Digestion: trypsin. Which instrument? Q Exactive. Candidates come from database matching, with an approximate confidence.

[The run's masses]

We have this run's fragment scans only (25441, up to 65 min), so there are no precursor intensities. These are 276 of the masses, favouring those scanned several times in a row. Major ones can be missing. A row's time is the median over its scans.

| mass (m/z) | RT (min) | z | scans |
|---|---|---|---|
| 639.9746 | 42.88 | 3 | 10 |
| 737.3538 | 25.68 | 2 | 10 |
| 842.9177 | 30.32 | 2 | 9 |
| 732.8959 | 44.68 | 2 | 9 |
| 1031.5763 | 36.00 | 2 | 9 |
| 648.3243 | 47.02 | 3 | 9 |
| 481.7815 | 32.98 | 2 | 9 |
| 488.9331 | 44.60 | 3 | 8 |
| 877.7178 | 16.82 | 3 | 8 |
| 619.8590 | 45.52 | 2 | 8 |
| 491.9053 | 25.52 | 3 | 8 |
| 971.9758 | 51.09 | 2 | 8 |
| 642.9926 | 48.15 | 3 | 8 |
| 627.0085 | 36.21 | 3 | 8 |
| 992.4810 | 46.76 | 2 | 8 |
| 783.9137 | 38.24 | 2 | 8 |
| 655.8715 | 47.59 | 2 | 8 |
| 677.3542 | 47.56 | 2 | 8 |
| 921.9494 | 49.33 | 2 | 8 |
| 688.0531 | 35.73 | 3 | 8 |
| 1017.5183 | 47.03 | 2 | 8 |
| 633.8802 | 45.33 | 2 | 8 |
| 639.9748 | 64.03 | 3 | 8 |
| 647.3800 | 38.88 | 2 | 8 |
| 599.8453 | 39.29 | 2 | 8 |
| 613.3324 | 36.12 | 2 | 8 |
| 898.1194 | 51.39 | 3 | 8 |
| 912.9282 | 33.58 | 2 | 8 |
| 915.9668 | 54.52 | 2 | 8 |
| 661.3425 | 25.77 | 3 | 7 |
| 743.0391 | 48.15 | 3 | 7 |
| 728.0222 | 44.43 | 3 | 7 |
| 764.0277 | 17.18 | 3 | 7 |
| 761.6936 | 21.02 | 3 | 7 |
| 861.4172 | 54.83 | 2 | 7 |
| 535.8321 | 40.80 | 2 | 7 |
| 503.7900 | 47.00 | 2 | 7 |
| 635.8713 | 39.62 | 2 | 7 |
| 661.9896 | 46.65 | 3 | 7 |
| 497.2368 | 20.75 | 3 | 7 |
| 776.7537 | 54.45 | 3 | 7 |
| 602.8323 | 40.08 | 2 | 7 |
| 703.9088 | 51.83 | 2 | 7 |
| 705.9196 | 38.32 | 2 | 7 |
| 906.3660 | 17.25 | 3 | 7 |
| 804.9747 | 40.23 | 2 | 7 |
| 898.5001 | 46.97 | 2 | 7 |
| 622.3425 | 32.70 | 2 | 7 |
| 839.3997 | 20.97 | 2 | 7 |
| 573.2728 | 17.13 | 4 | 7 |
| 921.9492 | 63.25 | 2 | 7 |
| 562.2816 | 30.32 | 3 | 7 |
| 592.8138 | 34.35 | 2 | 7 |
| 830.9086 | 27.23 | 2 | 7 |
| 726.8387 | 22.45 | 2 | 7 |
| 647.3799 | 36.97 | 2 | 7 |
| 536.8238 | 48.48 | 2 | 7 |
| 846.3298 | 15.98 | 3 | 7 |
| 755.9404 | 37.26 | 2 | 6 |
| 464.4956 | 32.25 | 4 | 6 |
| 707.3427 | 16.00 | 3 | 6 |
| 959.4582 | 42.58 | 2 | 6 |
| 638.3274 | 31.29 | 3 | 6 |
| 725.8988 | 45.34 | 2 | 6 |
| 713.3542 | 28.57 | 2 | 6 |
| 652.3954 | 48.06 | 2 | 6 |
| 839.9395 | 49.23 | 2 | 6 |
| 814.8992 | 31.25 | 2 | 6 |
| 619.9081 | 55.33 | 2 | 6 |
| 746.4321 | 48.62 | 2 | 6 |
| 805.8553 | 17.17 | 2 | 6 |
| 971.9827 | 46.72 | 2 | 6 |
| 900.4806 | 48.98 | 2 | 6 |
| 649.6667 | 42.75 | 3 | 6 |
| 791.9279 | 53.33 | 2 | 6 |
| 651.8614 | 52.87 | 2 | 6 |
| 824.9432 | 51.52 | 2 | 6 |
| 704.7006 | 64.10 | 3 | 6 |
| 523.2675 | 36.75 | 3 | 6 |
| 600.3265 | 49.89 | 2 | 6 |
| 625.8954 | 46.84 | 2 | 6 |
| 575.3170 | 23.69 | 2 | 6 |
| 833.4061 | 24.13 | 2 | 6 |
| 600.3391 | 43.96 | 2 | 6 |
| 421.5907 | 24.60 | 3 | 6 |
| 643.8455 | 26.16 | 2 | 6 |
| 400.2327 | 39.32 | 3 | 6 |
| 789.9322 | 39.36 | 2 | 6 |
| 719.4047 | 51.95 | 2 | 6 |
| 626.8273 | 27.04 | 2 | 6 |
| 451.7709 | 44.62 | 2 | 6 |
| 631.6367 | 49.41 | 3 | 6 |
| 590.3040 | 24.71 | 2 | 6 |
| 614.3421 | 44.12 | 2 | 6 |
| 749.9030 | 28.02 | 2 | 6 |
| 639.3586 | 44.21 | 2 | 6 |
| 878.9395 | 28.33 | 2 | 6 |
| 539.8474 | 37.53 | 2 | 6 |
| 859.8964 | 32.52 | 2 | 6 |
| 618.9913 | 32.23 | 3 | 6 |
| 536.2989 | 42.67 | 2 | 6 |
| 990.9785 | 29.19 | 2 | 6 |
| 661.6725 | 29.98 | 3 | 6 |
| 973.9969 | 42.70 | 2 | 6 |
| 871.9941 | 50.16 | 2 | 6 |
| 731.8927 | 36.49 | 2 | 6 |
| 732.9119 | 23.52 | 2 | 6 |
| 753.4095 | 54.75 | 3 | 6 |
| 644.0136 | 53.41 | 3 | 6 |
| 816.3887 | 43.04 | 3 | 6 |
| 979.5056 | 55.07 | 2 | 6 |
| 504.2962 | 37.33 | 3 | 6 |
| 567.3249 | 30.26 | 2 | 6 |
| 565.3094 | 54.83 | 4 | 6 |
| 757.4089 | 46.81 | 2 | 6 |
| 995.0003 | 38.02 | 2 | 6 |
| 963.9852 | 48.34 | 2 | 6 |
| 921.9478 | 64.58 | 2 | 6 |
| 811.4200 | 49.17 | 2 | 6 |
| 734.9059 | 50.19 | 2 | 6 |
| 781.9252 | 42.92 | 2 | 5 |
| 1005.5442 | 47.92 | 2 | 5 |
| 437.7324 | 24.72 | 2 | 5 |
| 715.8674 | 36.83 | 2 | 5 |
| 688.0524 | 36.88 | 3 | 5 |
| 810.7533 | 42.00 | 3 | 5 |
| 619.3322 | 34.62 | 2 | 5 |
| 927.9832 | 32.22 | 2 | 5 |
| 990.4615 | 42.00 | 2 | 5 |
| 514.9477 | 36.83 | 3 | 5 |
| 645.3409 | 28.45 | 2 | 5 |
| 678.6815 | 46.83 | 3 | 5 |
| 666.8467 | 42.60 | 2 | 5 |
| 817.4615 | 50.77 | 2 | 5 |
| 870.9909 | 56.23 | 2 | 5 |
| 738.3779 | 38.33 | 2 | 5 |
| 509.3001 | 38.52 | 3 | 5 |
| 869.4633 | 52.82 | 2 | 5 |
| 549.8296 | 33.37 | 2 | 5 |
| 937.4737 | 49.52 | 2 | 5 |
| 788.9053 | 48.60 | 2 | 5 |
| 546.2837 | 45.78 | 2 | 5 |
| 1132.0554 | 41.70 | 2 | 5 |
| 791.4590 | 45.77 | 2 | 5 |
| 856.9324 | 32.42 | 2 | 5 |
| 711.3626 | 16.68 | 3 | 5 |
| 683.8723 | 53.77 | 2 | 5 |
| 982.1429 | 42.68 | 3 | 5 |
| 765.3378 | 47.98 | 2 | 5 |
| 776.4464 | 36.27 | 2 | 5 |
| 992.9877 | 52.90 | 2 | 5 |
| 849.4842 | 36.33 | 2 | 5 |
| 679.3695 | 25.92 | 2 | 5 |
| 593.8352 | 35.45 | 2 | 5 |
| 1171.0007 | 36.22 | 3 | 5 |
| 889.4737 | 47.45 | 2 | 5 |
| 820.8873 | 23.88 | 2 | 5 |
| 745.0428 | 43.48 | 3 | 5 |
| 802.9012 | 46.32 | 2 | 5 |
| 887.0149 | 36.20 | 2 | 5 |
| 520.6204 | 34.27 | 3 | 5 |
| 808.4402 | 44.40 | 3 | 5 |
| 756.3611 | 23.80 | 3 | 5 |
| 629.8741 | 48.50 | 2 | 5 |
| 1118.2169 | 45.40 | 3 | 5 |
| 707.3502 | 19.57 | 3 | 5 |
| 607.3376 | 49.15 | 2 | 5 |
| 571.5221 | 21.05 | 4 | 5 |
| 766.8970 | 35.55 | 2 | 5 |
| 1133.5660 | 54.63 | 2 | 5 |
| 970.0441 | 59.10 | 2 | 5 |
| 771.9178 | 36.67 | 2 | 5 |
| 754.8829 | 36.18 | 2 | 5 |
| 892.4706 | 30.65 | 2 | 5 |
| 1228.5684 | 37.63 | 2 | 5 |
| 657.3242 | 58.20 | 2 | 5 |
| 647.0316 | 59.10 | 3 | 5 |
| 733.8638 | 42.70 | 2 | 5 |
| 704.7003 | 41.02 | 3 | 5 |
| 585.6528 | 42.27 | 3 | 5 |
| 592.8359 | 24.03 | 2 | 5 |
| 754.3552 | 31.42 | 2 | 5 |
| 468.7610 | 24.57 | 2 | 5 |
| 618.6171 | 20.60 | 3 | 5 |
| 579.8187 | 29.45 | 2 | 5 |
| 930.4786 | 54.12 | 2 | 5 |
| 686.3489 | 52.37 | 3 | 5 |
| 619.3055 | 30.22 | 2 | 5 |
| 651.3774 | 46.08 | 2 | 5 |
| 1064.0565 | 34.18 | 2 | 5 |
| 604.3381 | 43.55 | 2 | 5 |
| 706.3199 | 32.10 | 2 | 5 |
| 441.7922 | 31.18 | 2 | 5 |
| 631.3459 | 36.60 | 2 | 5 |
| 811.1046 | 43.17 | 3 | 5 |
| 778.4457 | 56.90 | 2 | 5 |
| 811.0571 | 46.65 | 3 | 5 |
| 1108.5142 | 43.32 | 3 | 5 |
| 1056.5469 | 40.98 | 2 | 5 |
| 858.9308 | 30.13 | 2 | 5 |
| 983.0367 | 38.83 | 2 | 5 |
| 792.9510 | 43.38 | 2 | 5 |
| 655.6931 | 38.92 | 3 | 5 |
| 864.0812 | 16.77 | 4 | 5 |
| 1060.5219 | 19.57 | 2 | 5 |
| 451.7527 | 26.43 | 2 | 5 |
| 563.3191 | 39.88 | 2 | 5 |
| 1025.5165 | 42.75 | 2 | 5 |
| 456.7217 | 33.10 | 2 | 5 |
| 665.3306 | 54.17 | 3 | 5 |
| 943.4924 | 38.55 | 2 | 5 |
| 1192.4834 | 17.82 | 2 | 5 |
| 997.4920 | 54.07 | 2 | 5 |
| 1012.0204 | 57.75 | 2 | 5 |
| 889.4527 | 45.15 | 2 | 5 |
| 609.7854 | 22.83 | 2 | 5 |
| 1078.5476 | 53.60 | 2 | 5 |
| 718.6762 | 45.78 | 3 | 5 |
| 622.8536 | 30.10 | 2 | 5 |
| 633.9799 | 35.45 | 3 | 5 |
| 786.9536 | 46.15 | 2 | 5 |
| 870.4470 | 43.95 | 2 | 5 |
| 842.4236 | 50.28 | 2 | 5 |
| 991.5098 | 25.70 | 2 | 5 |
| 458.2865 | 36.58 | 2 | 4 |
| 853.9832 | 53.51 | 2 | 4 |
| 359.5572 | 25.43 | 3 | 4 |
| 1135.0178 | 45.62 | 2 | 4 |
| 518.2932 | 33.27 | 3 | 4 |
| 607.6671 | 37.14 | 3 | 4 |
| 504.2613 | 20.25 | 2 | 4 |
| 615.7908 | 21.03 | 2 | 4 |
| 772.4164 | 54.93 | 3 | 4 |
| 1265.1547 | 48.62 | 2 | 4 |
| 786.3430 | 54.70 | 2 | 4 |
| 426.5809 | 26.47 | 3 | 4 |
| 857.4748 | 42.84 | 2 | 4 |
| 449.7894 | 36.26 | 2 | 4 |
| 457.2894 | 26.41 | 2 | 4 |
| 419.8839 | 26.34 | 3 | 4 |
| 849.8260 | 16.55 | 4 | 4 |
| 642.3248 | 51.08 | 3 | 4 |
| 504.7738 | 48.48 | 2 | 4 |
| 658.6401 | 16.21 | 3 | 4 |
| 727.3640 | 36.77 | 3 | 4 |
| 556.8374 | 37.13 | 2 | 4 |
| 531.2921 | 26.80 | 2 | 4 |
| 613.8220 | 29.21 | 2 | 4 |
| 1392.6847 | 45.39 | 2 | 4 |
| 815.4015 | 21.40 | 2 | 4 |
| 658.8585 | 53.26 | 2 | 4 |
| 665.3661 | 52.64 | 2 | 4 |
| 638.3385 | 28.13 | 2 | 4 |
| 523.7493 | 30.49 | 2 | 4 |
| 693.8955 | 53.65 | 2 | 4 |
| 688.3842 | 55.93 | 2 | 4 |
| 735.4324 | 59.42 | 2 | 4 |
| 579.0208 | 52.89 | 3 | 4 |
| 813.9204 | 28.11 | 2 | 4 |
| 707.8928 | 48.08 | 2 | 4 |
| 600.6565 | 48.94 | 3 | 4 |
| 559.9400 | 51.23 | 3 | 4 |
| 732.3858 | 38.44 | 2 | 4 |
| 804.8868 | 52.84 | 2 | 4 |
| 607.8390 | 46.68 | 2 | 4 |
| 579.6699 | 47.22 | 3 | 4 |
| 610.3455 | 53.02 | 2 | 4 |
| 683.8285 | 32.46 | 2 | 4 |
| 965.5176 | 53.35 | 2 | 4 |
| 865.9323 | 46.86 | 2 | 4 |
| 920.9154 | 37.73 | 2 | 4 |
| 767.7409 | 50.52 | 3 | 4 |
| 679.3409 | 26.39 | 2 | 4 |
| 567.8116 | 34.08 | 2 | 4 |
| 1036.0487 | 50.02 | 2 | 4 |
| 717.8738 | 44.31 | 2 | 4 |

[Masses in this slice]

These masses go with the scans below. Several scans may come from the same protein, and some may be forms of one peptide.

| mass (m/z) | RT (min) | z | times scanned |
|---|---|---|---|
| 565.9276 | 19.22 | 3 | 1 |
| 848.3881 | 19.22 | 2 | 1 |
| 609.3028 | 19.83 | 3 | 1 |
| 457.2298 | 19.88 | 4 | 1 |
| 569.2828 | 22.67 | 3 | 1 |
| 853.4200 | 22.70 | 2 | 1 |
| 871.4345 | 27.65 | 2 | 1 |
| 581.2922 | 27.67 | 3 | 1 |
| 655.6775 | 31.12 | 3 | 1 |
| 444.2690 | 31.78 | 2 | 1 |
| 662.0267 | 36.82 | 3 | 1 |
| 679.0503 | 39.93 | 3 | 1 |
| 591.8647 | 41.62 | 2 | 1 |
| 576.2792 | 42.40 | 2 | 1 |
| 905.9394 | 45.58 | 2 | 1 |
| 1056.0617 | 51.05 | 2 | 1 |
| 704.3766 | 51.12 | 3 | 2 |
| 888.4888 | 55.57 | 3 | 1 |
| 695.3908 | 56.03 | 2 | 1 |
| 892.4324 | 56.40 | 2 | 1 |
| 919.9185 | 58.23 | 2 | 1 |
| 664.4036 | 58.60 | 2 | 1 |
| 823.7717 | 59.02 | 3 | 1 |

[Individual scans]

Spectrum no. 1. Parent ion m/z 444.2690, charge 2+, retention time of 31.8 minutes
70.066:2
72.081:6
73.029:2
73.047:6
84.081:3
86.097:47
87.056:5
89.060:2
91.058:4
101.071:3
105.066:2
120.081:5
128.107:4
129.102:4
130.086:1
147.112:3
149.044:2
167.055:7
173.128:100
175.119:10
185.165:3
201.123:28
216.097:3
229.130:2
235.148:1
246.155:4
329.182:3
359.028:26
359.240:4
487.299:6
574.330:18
ID: SILSQLAR
P(correct): 99%
Could also be: n/a
Identified fragments:
  175.119 y1
  246.155 y2
  359.240 y3
  487.299 y4
  574.330 y5
  201.123 b2
  229.130 y2-NH3
  173.128 a2
  216.097 SQ internal
  329.182 LSQ internal
  86.097 immonium L/I
  101.071 immonium Q

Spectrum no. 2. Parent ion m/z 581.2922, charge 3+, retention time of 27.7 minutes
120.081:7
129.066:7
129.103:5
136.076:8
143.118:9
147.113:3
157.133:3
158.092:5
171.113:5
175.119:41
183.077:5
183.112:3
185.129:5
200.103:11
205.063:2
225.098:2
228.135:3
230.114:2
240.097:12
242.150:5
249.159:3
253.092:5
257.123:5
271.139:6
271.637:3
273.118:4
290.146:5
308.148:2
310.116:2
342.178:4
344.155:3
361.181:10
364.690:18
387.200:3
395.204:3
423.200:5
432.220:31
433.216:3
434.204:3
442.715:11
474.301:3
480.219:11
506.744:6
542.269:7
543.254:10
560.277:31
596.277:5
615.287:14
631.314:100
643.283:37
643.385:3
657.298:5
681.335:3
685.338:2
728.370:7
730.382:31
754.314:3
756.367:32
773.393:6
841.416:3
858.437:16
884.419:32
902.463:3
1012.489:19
ID: AVDHGYLQQVAQAADR
P(correct): 99%
Could also be: n/a
Identified fragments:
  175.119 y1
  290.146 y2
  361.181 y3
  432.220 y4
  560.277 y5
  631.314 y6
  730.382 y7
  858.437 y8
  171.113 b2
  423.200 b4
  480.219 b5
  643.283 b6
  756.367 b7
  884.419 b8
  442.715 b8²⁺
  1012.489 b9
  506.744 b9²⁺
  158.092 y1-NH3
  273.118 y2-NH3
  344.155 y3-NH3
  542.269 y5-H2O
  543.254 y5-NH3
  271.637 y5-H2O²⁺
  841.416 y8-NH3
  434.204 b8-NH3²⁺
  143.118 a2
  395.204 a4
  615.287 a6
  728.370 a7
  200.103 AQ internal
  225.098 DH-CO internal
  228.135 QV internal
  242.150 LQ internal
  253.092 DH internal
  257.123 QQ internal
  271.139 AQA internal
  310.116 DHG internal
  342.178 AQAA internal
  136.076 immonium Y

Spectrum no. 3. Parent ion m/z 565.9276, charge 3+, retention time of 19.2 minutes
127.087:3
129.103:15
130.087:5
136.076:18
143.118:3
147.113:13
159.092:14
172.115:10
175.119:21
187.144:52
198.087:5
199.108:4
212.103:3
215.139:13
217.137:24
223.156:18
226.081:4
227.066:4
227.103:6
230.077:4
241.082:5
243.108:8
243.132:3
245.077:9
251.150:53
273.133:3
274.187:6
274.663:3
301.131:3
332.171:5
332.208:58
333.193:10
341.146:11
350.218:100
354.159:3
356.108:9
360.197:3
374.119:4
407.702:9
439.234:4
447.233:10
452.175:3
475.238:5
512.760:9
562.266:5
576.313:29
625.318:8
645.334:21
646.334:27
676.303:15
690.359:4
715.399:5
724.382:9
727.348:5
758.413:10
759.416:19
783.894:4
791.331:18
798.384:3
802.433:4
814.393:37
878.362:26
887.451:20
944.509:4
ID: HLVPENQSDNDNWK
P(correct): 99%
Could also be: n/a
Identified fragments:
  147.113 y1
  333.193 y2
  447.233 y3
  562.266 y4
  676.303 y5
  791.331 y6
  878.362 y7
  251.150 b2
  350.218 b3
  576.313 b5
  690.359 b6
  129.103 y1-H2O
  130.087 y1-NH3
  332.208 b3-H2O
  887.451 b8-H2O
  223.156 a2
  199.108 PE-CO internal
  227.103 PE internal
  230.077 DN internal
  243.108 NQ internal
  273.133 NW-CO internal
  301.131 NW internal
  341.146 PEN internal
  159.092 immonium W

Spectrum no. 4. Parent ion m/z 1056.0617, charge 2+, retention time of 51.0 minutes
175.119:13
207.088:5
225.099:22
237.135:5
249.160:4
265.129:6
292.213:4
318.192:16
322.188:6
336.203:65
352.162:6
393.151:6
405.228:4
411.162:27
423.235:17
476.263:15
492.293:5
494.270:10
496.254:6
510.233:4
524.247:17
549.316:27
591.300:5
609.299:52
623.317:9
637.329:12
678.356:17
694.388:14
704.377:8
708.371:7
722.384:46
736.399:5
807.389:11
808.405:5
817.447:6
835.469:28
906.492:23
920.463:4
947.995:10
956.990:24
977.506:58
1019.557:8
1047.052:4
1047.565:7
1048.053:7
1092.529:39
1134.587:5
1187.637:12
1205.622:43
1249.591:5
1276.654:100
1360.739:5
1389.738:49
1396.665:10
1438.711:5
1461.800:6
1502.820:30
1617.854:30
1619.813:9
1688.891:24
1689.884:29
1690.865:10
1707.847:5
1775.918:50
ID: VVHSADLIALEAVDEGGIFR
P(correct): 99%
Could also be: n/a
Identified fragments:
  175.119 y1
  322.188 y2
  492.293 y4
  549.316 y5
  678.356 y6
  1092.529 y10
  1205.622 y11
  1276.654 y12
  1389.738 y13
  1502.820 y14
  1617.854 y15
  1688.891 y16
  1775.918 y17
  956.990 y18²⁺
  336.203 b3
  423.235 b4
  494.270 b5
  609.299 b6
  722.384 b7
  835.469 b8
  947.995 y18-H2O²⁺
  318.192 b3-H2O
  405.228 b4-H2O
  476.263 b5-H2O
  704.377 b7-H2O
  694.388 a7
  1047.052 precursor-H2O²⁺
  207.088 HS-H2O internal
  225.099 HS internal
  237.135 VH internal
  411.162 HSAD internal
  1689.884 y16+i

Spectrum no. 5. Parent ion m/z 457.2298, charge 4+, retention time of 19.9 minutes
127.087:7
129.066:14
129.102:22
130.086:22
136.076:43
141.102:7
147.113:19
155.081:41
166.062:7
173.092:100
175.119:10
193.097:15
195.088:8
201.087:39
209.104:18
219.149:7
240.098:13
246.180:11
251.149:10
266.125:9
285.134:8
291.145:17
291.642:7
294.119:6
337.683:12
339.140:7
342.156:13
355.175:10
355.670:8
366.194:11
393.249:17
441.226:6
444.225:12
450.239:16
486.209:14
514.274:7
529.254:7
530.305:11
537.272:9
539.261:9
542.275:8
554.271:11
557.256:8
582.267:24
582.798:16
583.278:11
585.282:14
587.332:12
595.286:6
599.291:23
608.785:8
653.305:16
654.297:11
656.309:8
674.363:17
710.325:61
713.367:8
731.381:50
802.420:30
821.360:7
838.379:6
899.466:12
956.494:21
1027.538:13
ID: AEQGYIHAGPAGSGHFVK
P(correct): 99%
Could also be: n/a
Identified fragments:
  147.113 y1
  246.180 y2
  393.249 y3
  530.305 y4
  587.332 y5
  674.363 y6
  337.683 y6²⁺
  731.381 y7
  366.194 y7²⁺
  802.420 y8
  899.466 y9
  450.239 y9²⁺
  956.494 y10
  1027.538 y11
  514.274 y11²⁺
  582.798 y12²⁺
  201.087 b2
  129.102 y1-H2O
  130.086 y1-NH3
  713.367 y7-H2O
  539.261 b11-H2O²⁺
  173.092 a2
  127.087 GP-CO internal
  129.066 AG internal
  155.081 GP internal
  195.088 GH internal
  209.104 HA internal
  251.149 IH internal
  266.125 HAG internal
  285.134 HF internal
  339.140 GSGH internal
  342.156 GHF internal
  441.226 GHFV internal
  136.076 immonium Y

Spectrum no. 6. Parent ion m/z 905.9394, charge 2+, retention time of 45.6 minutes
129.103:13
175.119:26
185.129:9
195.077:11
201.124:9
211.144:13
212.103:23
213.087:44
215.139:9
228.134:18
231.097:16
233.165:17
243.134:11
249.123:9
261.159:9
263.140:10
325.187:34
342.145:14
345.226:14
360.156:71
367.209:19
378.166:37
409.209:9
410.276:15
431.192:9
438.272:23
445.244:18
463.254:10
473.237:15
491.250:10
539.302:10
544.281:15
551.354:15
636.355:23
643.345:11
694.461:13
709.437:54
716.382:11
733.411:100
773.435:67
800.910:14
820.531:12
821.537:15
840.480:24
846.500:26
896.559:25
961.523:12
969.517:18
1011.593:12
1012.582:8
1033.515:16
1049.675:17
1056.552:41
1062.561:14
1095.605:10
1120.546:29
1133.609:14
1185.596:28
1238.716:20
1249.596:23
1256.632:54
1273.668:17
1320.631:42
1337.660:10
ID: ETFIAESEMPALM(ox)GLR
P(correct): 99%
Could also be: n/a
Identified fragments:
  175.119 y1
  345.226 y3
  773.435 y7
  1033.515 y9
  1120.546 y10
  1249.596 y11
  1320.631 y12
  231.097 b2
  378.166 b3
  491.250 b4
  709.437 y7-CH4SO
  840.480 y8-CH4SO
  969.517 y9-CH4SO
  1056.552 y10-CH4SO
  1185.596 y11-CH4SO
  1256.632 y12-CH4SO
  213.087 b2-H2O
  360.156 b3-H2O
  473.237 b4-H2O
  544.281 b5-H2O
  463.254 a4

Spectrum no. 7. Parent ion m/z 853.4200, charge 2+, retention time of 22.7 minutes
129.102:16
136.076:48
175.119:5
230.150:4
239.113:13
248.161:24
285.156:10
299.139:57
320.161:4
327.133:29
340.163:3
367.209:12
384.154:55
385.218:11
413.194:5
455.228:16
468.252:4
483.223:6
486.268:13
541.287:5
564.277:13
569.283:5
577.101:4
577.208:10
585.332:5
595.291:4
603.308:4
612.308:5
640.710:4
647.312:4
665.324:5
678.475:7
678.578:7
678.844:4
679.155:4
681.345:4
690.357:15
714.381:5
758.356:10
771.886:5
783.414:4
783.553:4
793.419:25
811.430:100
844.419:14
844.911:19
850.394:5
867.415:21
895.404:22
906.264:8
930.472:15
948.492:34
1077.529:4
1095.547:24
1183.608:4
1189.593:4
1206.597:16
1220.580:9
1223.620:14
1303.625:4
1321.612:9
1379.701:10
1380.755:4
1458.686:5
ID: YYGVQFHPEVTHTK
P(correct): 99%
Could also be: n/a
Identified fragments:
  248.161 y2
  385.218 y3
  486.268 y4
  585.332 y5
  714.381 y6
  811.430 y7
  948.492 y8
  1095.547 y9
  1223.620 y10
  612.308 y10²⁺
  1379.701 y12
  690.357 y12²⁺
  771.886 y13²⁺
  327.133 b2
  384.154 b3
  483.223 b4
  758.356 b6
  895.404 b7
  1220.580 b10
  1321.612 b11
  1458.686 b12
  129.102 y1-H2O
  230.150 y2-H2O
  367.209 y3-H2O
  468.252 y4-H2O
  793.419 y7-H2O
  930.472 y8-H2O
  1077.529 y9-H2O
  1206.597 y10-NH3
  603.308 y10-H2O²⁺
  681.345 y12-H2O²⁺
  1303.625 b11-H2O
  299.139 a2
  455.228 a4
  867.415 a7
  844.419 precursor-H2O²⁺
  844.911 precursor-NH3²⁺
  239.113 TH internal
  285.156 GVQ internal
  320.161 YGV internal
  340.163 THT internal
  413.194 QFH internal
  564.277 PEVTH internal
  665.324 PEVTHT internal
  136.076 immonium Y

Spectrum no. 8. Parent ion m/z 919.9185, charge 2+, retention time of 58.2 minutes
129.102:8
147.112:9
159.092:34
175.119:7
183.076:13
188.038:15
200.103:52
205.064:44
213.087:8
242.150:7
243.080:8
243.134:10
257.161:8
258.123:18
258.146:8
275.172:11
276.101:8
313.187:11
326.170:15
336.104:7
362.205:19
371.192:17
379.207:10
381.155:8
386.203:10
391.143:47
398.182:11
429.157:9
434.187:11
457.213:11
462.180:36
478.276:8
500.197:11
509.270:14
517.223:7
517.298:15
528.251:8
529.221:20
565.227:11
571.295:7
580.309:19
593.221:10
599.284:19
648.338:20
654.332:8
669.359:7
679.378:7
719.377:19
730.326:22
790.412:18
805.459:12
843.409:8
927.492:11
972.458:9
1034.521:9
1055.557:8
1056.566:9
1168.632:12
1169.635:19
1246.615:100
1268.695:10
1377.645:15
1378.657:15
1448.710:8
ID: GM(ox)WAMPDLMAAMLEQK
P(correct): 99%
Could also be: n/a
Identified fragments:
  147.112 y1
  275.172 y2
  517.298 y4
  648.338 y5
  719.377 y6
  790.412 y7
  1246.615 y11
  1377.645 y12
  205.064 b2
  391.143 b3
  462.180 b4
  593.221 b5
  129.102 y1-H2O
  257.161 y2-H2O
  258.146 y2-NH3
  386.203 y3-H2O
  398.182 b4-CH4SO
  529.221 b5-CH4SO
  434.187 a4
  565.227 a5
  213.087 PD internal
  243.134 LE internal
  258.123 WA internal
  326.170 PDL internal
  371.192 LEQ internal
  457.213 MPDL internal
  528.251 PDLMA internal
  599.284 PDLMAA internal
  159.092 immonium W
  1378.657 y12+i

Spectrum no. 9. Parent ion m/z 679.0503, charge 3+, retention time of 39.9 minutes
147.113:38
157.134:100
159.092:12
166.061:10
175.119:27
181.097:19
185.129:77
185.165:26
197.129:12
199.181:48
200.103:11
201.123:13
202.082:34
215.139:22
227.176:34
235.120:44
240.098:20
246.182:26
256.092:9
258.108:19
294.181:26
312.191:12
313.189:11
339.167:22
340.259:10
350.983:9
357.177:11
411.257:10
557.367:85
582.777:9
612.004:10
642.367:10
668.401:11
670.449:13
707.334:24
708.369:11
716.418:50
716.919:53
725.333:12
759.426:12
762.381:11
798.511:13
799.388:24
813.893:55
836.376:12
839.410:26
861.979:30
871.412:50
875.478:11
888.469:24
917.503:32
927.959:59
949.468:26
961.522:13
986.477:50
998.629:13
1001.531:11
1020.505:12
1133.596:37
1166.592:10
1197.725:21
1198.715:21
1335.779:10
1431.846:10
ID: IAQSGFPHAQSLQLPTLVK
P(correct): 95%
Could also be: n/a
Identified fragments:
  147.113 y1
  246.182 y2
  557.367 y5
  670.449 y6
  798.511 y7
  998.629 y9
  1197.725 y11
  1431.846 y13
  716.418 y13²⁺
  861.979 y16²⁺
  961.522 y18²⁺
  185.129 b2
  313.189 b3
  917.503 y17-NH3²⁺
  1020.505 b10-NH3
  157.134 a2
  294.181 LPT-H2O internal
  312.191 LPT internal
  411.257 PTLV internal
  716.919 y13²⁺+i

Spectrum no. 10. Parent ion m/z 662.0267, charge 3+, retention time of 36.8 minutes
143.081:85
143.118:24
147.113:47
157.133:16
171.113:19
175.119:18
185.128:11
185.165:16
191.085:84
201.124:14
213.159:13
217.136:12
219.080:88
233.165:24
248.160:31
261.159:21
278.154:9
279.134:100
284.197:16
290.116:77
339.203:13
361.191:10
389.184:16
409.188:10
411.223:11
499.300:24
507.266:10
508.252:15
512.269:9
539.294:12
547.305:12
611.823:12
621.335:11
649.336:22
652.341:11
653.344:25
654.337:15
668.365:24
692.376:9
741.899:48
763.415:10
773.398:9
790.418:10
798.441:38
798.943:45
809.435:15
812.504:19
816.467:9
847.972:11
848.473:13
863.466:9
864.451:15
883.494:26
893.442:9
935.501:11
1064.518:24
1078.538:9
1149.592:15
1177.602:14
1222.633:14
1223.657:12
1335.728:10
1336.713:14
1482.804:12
ID: SMAVIFIEQRPVTTYTK
P(correct): 99%
Could also be: n/a
Identified fragments:
  147.113 y1
  248.160 y2
  411.223 y3
  512.269 y4
  809.435 y7
  547.305 y9²⁺
  1222.633 y10
  611.823 y10²⁺
  1335.728 y11
  668.365 y11²⁺
  1482.804 y12
  741.899 y12²⁺
  798.441 y13²⁺
  847.972 y14²⁺
  883.494 y15²⁺
  219.080 b2
  290.116 b3
  389.184 b4
  649.336 b6
  191.085 a2
  361.191 a4
  143.118 AV-CO internal
  171.113 AV internal
  185.165 VI-CO internal
  201.124 VT internal
  213.159 VI internal
  233.165 IF-CO internal
  261.159 IF internal
  284.197 AVI internal
  798.943 y13²⁺+i
  848.473 y14²⁺+i

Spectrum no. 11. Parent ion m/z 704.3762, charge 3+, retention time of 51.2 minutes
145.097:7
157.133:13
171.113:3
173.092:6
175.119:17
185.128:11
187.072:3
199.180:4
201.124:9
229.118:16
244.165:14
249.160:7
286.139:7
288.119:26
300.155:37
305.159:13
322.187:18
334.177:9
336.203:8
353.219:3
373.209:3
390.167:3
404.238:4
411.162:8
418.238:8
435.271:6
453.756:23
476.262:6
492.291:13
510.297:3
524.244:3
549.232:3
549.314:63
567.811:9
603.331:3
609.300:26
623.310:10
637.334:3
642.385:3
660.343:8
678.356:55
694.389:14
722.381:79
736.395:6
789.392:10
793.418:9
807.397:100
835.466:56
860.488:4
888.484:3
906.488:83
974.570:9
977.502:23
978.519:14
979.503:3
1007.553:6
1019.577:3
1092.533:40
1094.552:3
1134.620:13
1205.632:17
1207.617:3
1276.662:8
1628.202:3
Same neutral mass as scan 4, in a different charge state and at about the same time. Shared peaks include that scan's b8, y1, y2, y4, y5, y6, y10 and y12.
ID: VVHSADLIALEAVDEGGIFR
P(correct): 99%
Could also be: n/a
Identified fragments:
  175.119 y1
  322.187 y2
  435.271 y3
  492.291 y4
  549.314 y5
  678.356 y6
  1092.533 y10
  1276.662 y12
  336.203 b3
  609.300 b6
  722.381 b7
  835.466 b8
  418.238 b8²⁺
  453.756 b9²⁺
  510.297 b10²⁺
  660.343 y6-H2O
  476.262 b5-H2O
  694.389 a7
  157.133 IA-CO internal
  171.113 AV internal
  185.128 IA internal
  187.072 AD internal
  201.124 DL-CO internal
  229.118 DL internal
  286.139 AVD internal
  300.155 ADL internal
  411.162 HSAD internal

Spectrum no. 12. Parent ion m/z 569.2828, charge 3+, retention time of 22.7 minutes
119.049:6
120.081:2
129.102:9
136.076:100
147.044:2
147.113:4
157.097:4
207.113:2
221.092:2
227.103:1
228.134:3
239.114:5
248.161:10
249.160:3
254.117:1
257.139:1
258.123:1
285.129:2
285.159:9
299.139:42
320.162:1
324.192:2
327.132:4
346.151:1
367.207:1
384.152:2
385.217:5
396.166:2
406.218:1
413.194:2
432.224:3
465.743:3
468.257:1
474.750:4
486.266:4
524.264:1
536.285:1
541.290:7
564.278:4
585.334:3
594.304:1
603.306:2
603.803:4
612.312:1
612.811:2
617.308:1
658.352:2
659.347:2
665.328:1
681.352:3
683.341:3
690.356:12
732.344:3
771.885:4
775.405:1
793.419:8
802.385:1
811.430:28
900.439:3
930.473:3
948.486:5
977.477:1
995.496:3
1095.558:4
Same neutral mass as scan 7, in a different charge state and at about the same time. Recurring here: scan 7's y4, y5, y7, y8, y9, y10²⁺, y12²⁺ and y13²⁺.
ID: YYGVQFHPEVTHTK
P(correct): 99%
Could also be: n/a
Identified fragments:
  147.113 y1
  248.161 y2
  385.217 y3
  486.266 y4
  585.334 y5
  811.430 y7
  406.218 y7²⁺
  948.486 y8
  474.750 y8²⁺
  1095.558 y9
  612.312 y10²⁺
  690.356 y12²⁺
  771.885 y13²⁺
  327.132 b2
  384.152 b3
  129.102 y1-H2O
  367.207 y3-H2O
  468.257 y4-H2O
  793.419 y7-H2O
  930.473 y8-H2O
  465.743 y8-H2O²⁺
  603.306 y10-H2O²⁺
  603.803 y10-NH3²⁺
  681.352 y12-H2O²⁺
  299.139 a2
  157.097 GV internal
  221.092 YG internal
  227.103 PE internal
  228.134 VQ internal
  239.114 TH internal
  320.162 YGV internal
  413.194 QFH internal
  432.224 GVQF internal
  564.278 PEVTH internal
  665.328 PEVTHT internal
  120.081 immonium F
  136.076 immonium Y
  612.811 y10²⁺+i

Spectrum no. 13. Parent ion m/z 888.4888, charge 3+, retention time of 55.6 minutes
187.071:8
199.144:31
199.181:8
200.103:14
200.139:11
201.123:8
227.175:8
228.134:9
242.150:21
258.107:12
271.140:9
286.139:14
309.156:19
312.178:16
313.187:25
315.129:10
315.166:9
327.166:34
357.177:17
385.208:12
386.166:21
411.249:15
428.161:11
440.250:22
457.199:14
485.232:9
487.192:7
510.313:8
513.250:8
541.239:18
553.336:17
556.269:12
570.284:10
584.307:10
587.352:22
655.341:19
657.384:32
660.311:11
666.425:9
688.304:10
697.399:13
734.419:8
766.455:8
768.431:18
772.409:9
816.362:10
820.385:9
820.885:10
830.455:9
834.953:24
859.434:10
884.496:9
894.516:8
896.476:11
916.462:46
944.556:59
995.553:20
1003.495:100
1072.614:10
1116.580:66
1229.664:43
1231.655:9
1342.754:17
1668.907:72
ID: VVADAQAIQVPTQLLISGSDFVVHR
P(correct): 99%
Could also be: n/a
Identified fragments:
  312.178 y2
  411.249 y3
  510.313 y4
  657.384 y5
  772.409 y6
  859.434 y7
  916.462 y8
  1003.495 y9
  1116.580 y10
  1229.664 y11
  1342.754 y12
  1668.907 y15
  834.953 y15²⁺
  884.496 y16²⁺
  199.144 b2
  385.208 b4
  584.307 b6
  655.341 b7
  768.431 b8
  896.476 b9
  995.553 b10
  187.071 AD internal
  199.181 LL-CO internal
  200.103 AQ internal
  200.139 QV-CO internal
  201.123 IS internal
  227.175 LL internal
  228.134 QV internal
  242.150 IQ internal
  258.107 ADA internal
  271.140 AQA internal
  286.139 VAD internal
  309.156 PTQ-H2O internal
  313.187 QAI internal
  315.129 DAQ internal
  327.166 PTQ internal
  357.177 VADA internal
  386.166 ADAQ internal
  440.250 PTQL internal
  553.336 PTQLL internal

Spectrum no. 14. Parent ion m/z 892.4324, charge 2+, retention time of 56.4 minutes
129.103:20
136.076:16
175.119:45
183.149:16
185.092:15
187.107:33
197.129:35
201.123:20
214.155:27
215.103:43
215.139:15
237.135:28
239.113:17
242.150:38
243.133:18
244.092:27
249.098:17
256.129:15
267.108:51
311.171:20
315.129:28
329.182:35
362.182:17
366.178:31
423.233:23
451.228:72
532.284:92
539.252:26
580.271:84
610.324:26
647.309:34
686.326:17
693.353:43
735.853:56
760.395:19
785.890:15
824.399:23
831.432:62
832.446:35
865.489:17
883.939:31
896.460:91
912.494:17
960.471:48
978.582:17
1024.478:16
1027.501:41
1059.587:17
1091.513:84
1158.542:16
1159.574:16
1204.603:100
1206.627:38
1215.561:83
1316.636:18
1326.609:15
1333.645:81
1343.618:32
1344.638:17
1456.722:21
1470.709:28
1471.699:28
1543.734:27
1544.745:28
ID: DVVHELMEALDTQQR
P(correct): 99%
Could also be: n/a
Identified fragments:
  175.119 y1
  532.284 y4
  647.309 y5
  760.395 y6
  831.432 y7
  960.471 y8
  1091.513 y9
  1204.603 y10
  1333.645 y11
  1470.709 y12
  735.853 y12²⁺
  215.103 b2
  451.228 b4
  580.271 b5
  693.353 b6
  824.399 b7
  1024.478 b9
  187.107 a2
  423.233 a4
  215.139 EL-CO internal
  237.135 VH internal
  239.113 HE-CO internal
  243.133 EL internal
  249.098 HE-H2O internal
  267.108 HE internal
  366.178 VHE internal

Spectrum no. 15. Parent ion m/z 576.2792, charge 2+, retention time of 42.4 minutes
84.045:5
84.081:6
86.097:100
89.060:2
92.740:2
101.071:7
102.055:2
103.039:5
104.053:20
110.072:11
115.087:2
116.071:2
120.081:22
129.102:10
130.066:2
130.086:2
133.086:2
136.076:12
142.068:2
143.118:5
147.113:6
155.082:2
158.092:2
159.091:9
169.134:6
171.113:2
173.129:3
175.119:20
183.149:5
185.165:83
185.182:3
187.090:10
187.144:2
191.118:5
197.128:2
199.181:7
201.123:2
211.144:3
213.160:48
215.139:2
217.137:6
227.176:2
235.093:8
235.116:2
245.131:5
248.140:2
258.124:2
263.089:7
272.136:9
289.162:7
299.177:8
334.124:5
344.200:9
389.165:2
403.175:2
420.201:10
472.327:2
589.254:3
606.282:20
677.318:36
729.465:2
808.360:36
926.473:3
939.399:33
ID: VLMMAWMNR
P(correct): 99%
Could also be: n/a
Identified fragments:
  175.119 y1
  289.162 y2
  420.201 y3
  606.282 y4
  677.318 y5
  808.360 y6
  939.399 y7
  213.160 b2
  344.200 b3
  158.092 y1-NH3
  272.136 y2-NH3
  403.175 y3-NH3
  589.254 y4-NH3
  185.165 a2
  217.137 LM-CO internal
  235.093 MM-CO internal
  245.131 LM internal
  258.124 AW internal
  263.089 MM internal
  334.124 MMA internal
  389.165 MAW internal
  86.097 immonium L/I
  104.053 immonium M
  159.091 immonium W

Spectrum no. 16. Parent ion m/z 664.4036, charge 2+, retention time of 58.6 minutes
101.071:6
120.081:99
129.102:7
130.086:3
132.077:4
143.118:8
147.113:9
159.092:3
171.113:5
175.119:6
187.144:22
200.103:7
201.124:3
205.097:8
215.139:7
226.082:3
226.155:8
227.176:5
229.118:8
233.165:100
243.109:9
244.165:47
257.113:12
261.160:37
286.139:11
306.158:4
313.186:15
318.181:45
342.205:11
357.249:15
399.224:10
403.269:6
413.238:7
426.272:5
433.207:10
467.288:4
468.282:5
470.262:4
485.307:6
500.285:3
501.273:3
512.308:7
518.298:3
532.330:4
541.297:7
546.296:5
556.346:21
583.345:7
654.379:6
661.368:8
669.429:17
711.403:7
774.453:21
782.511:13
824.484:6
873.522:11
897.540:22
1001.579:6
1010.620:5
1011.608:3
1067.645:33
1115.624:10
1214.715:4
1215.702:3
ID: LVVAKGLTDAVNK
P(correct): 55%
Could also be: n/a
Identified fragments:
  147.113 y1
  261.160 y2
  546.296 y5
  1115.624 y11
  1214.715 y12
  782.511 b8
  897.540 b9
  1067.645 b11
  129.102 y1-H2O
  130.086 y1-NH3
  500.285 y10-NH3²⁺
Apparently also in the isolation window: TLNQVIELLMR (2+), giving y1 175.119, b2 215.139, y2 306.158, y4 532.330, y5 661.368, y6 774.453, y7 873.522, y8 1001.579

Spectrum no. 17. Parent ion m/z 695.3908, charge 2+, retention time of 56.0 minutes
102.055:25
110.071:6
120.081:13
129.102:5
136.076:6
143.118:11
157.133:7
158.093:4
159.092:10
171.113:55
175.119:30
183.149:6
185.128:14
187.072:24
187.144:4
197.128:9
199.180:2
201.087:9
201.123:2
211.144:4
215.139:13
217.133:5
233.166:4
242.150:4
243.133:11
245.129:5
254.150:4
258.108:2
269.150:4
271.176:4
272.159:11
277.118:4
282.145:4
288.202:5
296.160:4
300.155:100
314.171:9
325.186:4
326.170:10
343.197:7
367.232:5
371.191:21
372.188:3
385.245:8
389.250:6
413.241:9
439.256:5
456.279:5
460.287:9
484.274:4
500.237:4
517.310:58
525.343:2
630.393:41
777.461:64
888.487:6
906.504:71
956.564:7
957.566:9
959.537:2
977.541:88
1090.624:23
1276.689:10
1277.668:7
ID: LGELAEFLGATLR
P(correct): 99%
Could also be: n/a
Identified fragments:
  175.119 y1
  288.202 y2
  389.250 y3
  460.287 y4
  517.310 y5
  630.393 y6
  777.461 y7
  906.504 y8
  977.541 y9
  1090.624 y10
  1276.689 y12
  171.113 b2
  300.155 b3
  413.241 b4
  484.274 b5
  158.093 y1-NH3
  271.176 y2-NH3
  888.487 y8-H2O
  959.537 y9-H2O
  282.145 b3-H2O
  143.118 a2
  272.159 a3
  385.245 a4
  456.279 a5
  157.133 LA-CO internal
  185.128 LA internal
  187.072 GE internal
  187.144 TL-CO internal
  197.128 TL-H2O internal
  201.087 AE internal
  215.139 TL internal
  242.150 LGA internal
  243.133 EL internal
  277.118 EF internal
  296.160 ELA-H2O internal
  314.171 ELA internal
  343.197 LGAT internal
  371.191 GELA internal
  102.055 immonium E
  120.081 immonium F

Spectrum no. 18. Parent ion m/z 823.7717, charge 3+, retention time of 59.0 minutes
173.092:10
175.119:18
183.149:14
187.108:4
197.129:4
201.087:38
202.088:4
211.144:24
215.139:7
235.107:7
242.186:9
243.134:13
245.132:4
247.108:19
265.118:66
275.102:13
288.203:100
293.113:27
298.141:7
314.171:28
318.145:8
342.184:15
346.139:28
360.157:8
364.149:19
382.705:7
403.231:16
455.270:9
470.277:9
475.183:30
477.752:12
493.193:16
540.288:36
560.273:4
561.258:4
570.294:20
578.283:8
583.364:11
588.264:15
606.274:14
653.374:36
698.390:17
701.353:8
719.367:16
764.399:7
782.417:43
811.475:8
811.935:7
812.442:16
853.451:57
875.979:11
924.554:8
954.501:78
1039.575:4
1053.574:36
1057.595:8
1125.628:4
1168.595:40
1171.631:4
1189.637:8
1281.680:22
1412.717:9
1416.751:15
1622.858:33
ID: EYAELLKPLMLDVTAELHDLR
P(correct): 99%
Could also be: n/a
Identified fragments:
  175.119 y1
  288.203 y2
  403.231 y3
  540.288 y4
  653.374 y5
  782.417 y6
  853.451 y7
  954.501 y8
  477.752 y8²⁺
  1053.574 y9
  1168.595 y10
  1281.680 y11
  1412.717 y12
  1622.858 y14
  811.935 y14²⁺
  875.979 y15²⁺
  293.113 b2
  364.149 b3
  493.193 b4
  606.274 b5
  719.367 b6
  1057.595 b9
  1416.751 b12
  764.399 y6-H2O
  382.705 y6-H2O²⁺
  275.102 b2-H2O
  346.139 b3-H2O
  475.183 b4-H2O
  588.264 b5-H2O
  701.353 b6-H2O
  1039.575 b9-H2O
  265.118 a2
  578.283 a5
  173.092 TA internal
  183.149 PL-CO internal
  201.087 AE internal
  211.144 PL internal
  215.139 EL-CO internal
  235.107 YA internal
  242.186 LK internal
  243.134 EL internal
  245.132 LM internal
  314.171 AEL internal
  342.184 PLM internal
  360.157 MLD internal
  455.270 PLML internal
  470.277 KPLM internal
  570.294 PLMLD internal
  202.088 AE internal+i

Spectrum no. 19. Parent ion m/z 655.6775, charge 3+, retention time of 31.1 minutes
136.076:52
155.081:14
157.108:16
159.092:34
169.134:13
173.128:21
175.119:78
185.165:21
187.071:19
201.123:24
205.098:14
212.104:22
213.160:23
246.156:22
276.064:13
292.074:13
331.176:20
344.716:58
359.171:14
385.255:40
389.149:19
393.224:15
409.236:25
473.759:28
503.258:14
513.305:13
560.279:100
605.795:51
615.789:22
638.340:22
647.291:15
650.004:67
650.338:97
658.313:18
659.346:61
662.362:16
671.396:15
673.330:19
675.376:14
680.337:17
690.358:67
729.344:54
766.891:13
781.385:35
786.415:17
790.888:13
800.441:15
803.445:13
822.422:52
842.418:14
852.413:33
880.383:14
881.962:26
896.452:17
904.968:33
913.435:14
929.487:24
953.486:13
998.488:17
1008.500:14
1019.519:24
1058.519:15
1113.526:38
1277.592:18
ID: RYLAGELSEEEFRPLR
P(correct): 99%
Could also be: n/a
Identified fragments:
  175.119 y1
  385.255 y3
  344.716 y5²⁺
  409.236 y6²⁺
  473.759 y7²⁺
  638.340 y10²⁺
  766.891 y13²⁺
  904.968 y15²⁺
  690.358 b6
  803.445 b7
  1019.519 b9
  1277.592 b11
  790.888 b13²⁺
  157.108 y1-H2O
  671.396 y5-NH3
  800.441 y6-NH3
  929.487 y7-NH3
  1058.519 y8-NH3
  896.452 y15-NH3²⁺
  673.330 b6-NH3
  786.415 b7-NH3
  393.224 b7-H2O²⁺
  662.362 a6
  650.004 precursor-NH3³⁺
  136.076 immonium Y
  650.338 precursor-NH3³⁺+i

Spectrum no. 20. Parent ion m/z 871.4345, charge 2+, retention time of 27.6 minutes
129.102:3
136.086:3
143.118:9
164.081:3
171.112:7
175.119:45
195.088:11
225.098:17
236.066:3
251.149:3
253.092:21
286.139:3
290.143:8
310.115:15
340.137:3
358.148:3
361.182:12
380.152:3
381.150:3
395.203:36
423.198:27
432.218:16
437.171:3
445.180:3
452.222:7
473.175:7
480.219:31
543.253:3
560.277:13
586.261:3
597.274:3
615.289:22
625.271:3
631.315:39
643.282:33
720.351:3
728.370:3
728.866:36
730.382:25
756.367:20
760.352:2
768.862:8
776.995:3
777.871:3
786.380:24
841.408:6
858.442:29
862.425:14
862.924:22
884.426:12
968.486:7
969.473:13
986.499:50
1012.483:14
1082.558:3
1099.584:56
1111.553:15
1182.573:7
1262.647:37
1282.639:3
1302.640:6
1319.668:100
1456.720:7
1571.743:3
Same neutral mass as scan 2, in a different charge state and at about the same time. Shared peaks include scan 2's y1, y2, y3, y4, y5, y6, y7 and y8.
ID: AVDHGYLQQVAQAADR
P(correct): 99%
Could also be: n/a
Identified fragments:
  175.119 y1
  290.143 y2
  361.182 y3
  432.218 y4
  560.277 y5
  631.315 y6
  730.382 y7
  858.442 y8
  986.499 y9
  1099.584 y10
  1262.647 y11
  1319.668 y12
  1456.720 y13
  728.866 y13²⁺
  1571.743 y14
  786.380 y14²⁺
  171.112 b2
  286.139 b3
  423.198 b4
  480.219 b5
  643.282 b6
  756.367 b7
  884.426 b8
  1012.483 b9
  1111.553 b10
  543.253 y5-NH3
  841.408 y8-NH3
  968.486 y9-H2O
  969.473 y9-NH3
  1082.558 y10-NH3
  1302.640 y12-NH3
  720.351 y13-NH3²⁺
  777.871 y14-NH3²⁺
  625.271 b6-H2O
  143.118 a2
  395.203 a4
  452.222 a5
  615.289 a6
  728.370 a7
  862.425 precursor-H2O²⁺
  862.924 precursor-NH3²⁺
  195.088 HG internal
  225.098 DH-CO internal
  253.092 DH internal
  310.115 DHG internal
  358.148 HGY internal
  473.175 DHGY internal

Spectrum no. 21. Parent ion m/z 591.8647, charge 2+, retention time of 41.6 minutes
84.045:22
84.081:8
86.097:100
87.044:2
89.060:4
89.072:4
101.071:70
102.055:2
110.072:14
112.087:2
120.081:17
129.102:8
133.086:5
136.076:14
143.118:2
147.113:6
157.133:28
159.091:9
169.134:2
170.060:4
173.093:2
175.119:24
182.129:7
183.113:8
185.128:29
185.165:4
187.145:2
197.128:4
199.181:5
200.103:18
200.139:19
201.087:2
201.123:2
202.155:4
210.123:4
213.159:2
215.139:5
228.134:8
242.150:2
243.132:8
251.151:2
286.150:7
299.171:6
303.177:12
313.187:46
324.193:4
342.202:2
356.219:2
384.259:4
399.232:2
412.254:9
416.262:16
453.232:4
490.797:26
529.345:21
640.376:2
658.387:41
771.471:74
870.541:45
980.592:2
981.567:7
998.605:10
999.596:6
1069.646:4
ID: LAQVIELLQR
P(correct): 99%
Could also be: n/a
Identified fragments:
  175.119 y1
  303.177 y2
  416.262 y3
  529.345 y4
  658.387 y5
  771.471 y6
  870.541 y7
  998.605 y8
  1069.646 y9
  185.128 b2
  313.187 b3
  412.254 b4
  286.150 y2-NH3
  399.232 y3-NH3
  640.376 y5-H2O
  980.592 y8-H2O
  981.567 y8-NH3
  490.797 y8-H2O²⁺
  157.133 a2
  384.259 a4
  185.165 VI-CO internal
  200.103 AQ internal
  200.139 QV-CO internal
  213.159 VI internal
  215.139 IE-CO internal
  228.134 QV internal
  242.150 LQ internal
  243.132 IE internal
  299.171 AQV internal
  324.193 VIE-H2O internal
  342.202 VIE internal
  356.219 IEL internal
  84.045 immonium E-H2O
  86.097 immonium L/I
  101.071 immonium Q
  102.055 immonium E
  112.087 immonium R-NH3

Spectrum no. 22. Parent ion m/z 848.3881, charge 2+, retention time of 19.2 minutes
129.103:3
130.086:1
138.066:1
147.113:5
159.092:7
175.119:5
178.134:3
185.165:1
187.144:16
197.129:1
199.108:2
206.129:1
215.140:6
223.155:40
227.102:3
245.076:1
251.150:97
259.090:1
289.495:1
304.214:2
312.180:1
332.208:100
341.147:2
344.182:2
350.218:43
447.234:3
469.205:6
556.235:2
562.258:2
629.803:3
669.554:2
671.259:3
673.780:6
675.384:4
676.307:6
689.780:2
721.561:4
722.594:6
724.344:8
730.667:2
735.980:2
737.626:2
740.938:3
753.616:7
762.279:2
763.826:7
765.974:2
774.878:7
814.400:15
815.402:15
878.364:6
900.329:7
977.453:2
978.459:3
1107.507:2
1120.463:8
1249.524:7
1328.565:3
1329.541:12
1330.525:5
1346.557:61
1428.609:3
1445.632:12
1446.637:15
The same neutral mass as scan 3, at another charge and at about the same time. Shared peaks include that scan's b2, b3, y1, y3, y4, y5 and y7.
ID: HLVPENQSDNDNWK
P(correct): 99%
Could also be: n/a
Identified fragments:
  147.113 y1
  447.234 y3
  562.258 y4
  676.307 y5
  878.364 y7
  1120.463 y9
  1346.557 y11
  673.780 y11²⁺
  1445.632 y12
  251.150 b2
  350.218 b3
  1249.524 b11
  129.103 y1-H2O
  130.086 y1-NH3
  1328.565 y11-H2O
  1329.541 y11-NH3
  1428.609 y12-NH3
  332.208 b3-H2O
  223.155 a2
  197.129 VP internal
  199.108 PE-CO internal
  227.102 PE internal
  341.147 PEN internal
  469.205 PENQ internal
  556.235 PENQS internal
  671.259 PENQSD internal
  159.092 immonium W
  1446.637 y12+i

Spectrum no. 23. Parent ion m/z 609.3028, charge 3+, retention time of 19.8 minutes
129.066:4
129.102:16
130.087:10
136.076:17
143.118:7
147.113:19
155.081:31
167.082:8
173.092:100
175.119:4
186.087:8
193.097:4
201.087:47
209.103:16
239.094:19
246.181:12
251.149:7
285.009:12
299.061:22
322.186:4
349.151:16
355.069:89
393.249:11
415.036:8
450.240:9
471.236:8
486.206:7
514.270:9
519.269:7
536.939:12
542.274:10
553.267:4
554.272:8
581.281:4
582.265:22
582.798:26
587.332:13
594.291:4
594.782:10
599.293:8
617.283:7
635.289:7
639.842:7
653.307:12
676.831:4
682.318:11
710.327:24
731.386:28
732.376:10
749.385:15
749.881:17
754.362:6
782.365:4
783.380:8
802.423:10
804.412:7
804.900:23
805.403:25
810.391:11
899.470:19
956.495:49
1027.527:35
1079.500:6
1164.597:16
Same neutral mass as scan 5, at another charge and at about the same time. The peaks in common include that scan's y7, y8, y9, y9²⁺, y10, y11, y11²⁺ and y12²⁺.
ID: AEQGYIHAGPAGSGHFVK
P(correct): 99%
Could also be: n/a
Identified fragments:
  147.113 y1
  246.181 y2
  393.249 y3
  587.332 y5
  731.386 y7
  802.423 y8
  899.470 y9
  450.240 y9²⁺
  956.495 y10
  1027.527 y11
  514.270 y11²⁺
  1164.597 y12
  582.798 y12²⁺
  749.385 y15²⁺
  201.087 b2
  129.102 y1-H2O
  130.087 y1-NH3
  804.412 y16-H2O²⁺
  804.900 y16-NH3²⁺
  173.092 a2
  129.066 AG internal
  155.081 GP internal
  186.087 QG internal
  209.103 HA internal
  251.149 IH internal
  322.186 IHA internal
  349.151 QGY internal
  471.236 GYIH internal
  136.076 immonium Y
  749.881 y15²⁺+i
  805.403 y16-NH3²⁺+i

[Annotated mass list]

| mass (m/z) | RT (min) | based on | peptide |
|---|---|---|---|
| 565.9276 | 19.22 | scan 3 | HLVPENQSDNDNWK |
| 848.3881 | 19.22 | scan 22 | HLVPENQSDNDNWK |
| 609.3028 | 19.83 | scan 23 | AEQGYIHAGPAGSGHFVK |
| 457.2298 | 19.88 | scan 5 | AEQGYIHAGPAGSGHFVK |
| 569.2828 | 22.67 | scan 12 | YYGVQFHPEVTHTK |
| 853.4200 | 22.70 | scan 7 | YYGVQFHPEVTHTK |
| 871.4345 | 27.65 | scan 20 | AVDHGYLQQVAQAADR |
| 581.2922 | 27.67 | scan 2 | AVDHGYLQQVAQAADR |
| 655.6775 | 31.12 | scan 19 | RYLAGELSEEEFRPLR |
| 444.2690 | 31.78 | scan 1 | SILSQLAR |
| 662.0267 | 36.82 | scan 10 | SMAVIFIEQRPVTTYTK |
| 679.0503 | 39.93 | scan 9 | IAQSGFPHAQSLQLPTLVK |
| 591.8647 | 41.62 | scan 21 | LAQVIELLQR |
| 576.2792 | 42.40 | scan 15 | VLMMAWMNR |
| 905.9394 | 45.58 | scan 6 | ETFIAESEMPALM(ox)GLR |
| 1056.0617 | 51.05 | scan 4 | VVHSADLIALEAVDEGGIFR |
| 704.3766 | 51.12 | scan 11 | VVHSADLIALEAVDEGGIFR |
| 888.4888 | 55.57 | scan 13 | VVADAQAIQVPTQLLISGSDFVVHR |
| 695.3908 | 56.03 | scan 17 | LGELAEFLGATLR |
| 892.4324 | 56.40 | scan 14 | DVVHELMEALDTQQR |
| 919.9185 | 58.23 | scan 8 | GM(ox)WAMPDLMAAMLEQK |
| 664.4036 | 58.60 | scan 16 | LVVAKGLTDAVNK (uncertain) |
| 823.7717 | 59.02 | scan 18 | EYAELLKPLMLDVTAELHDLR |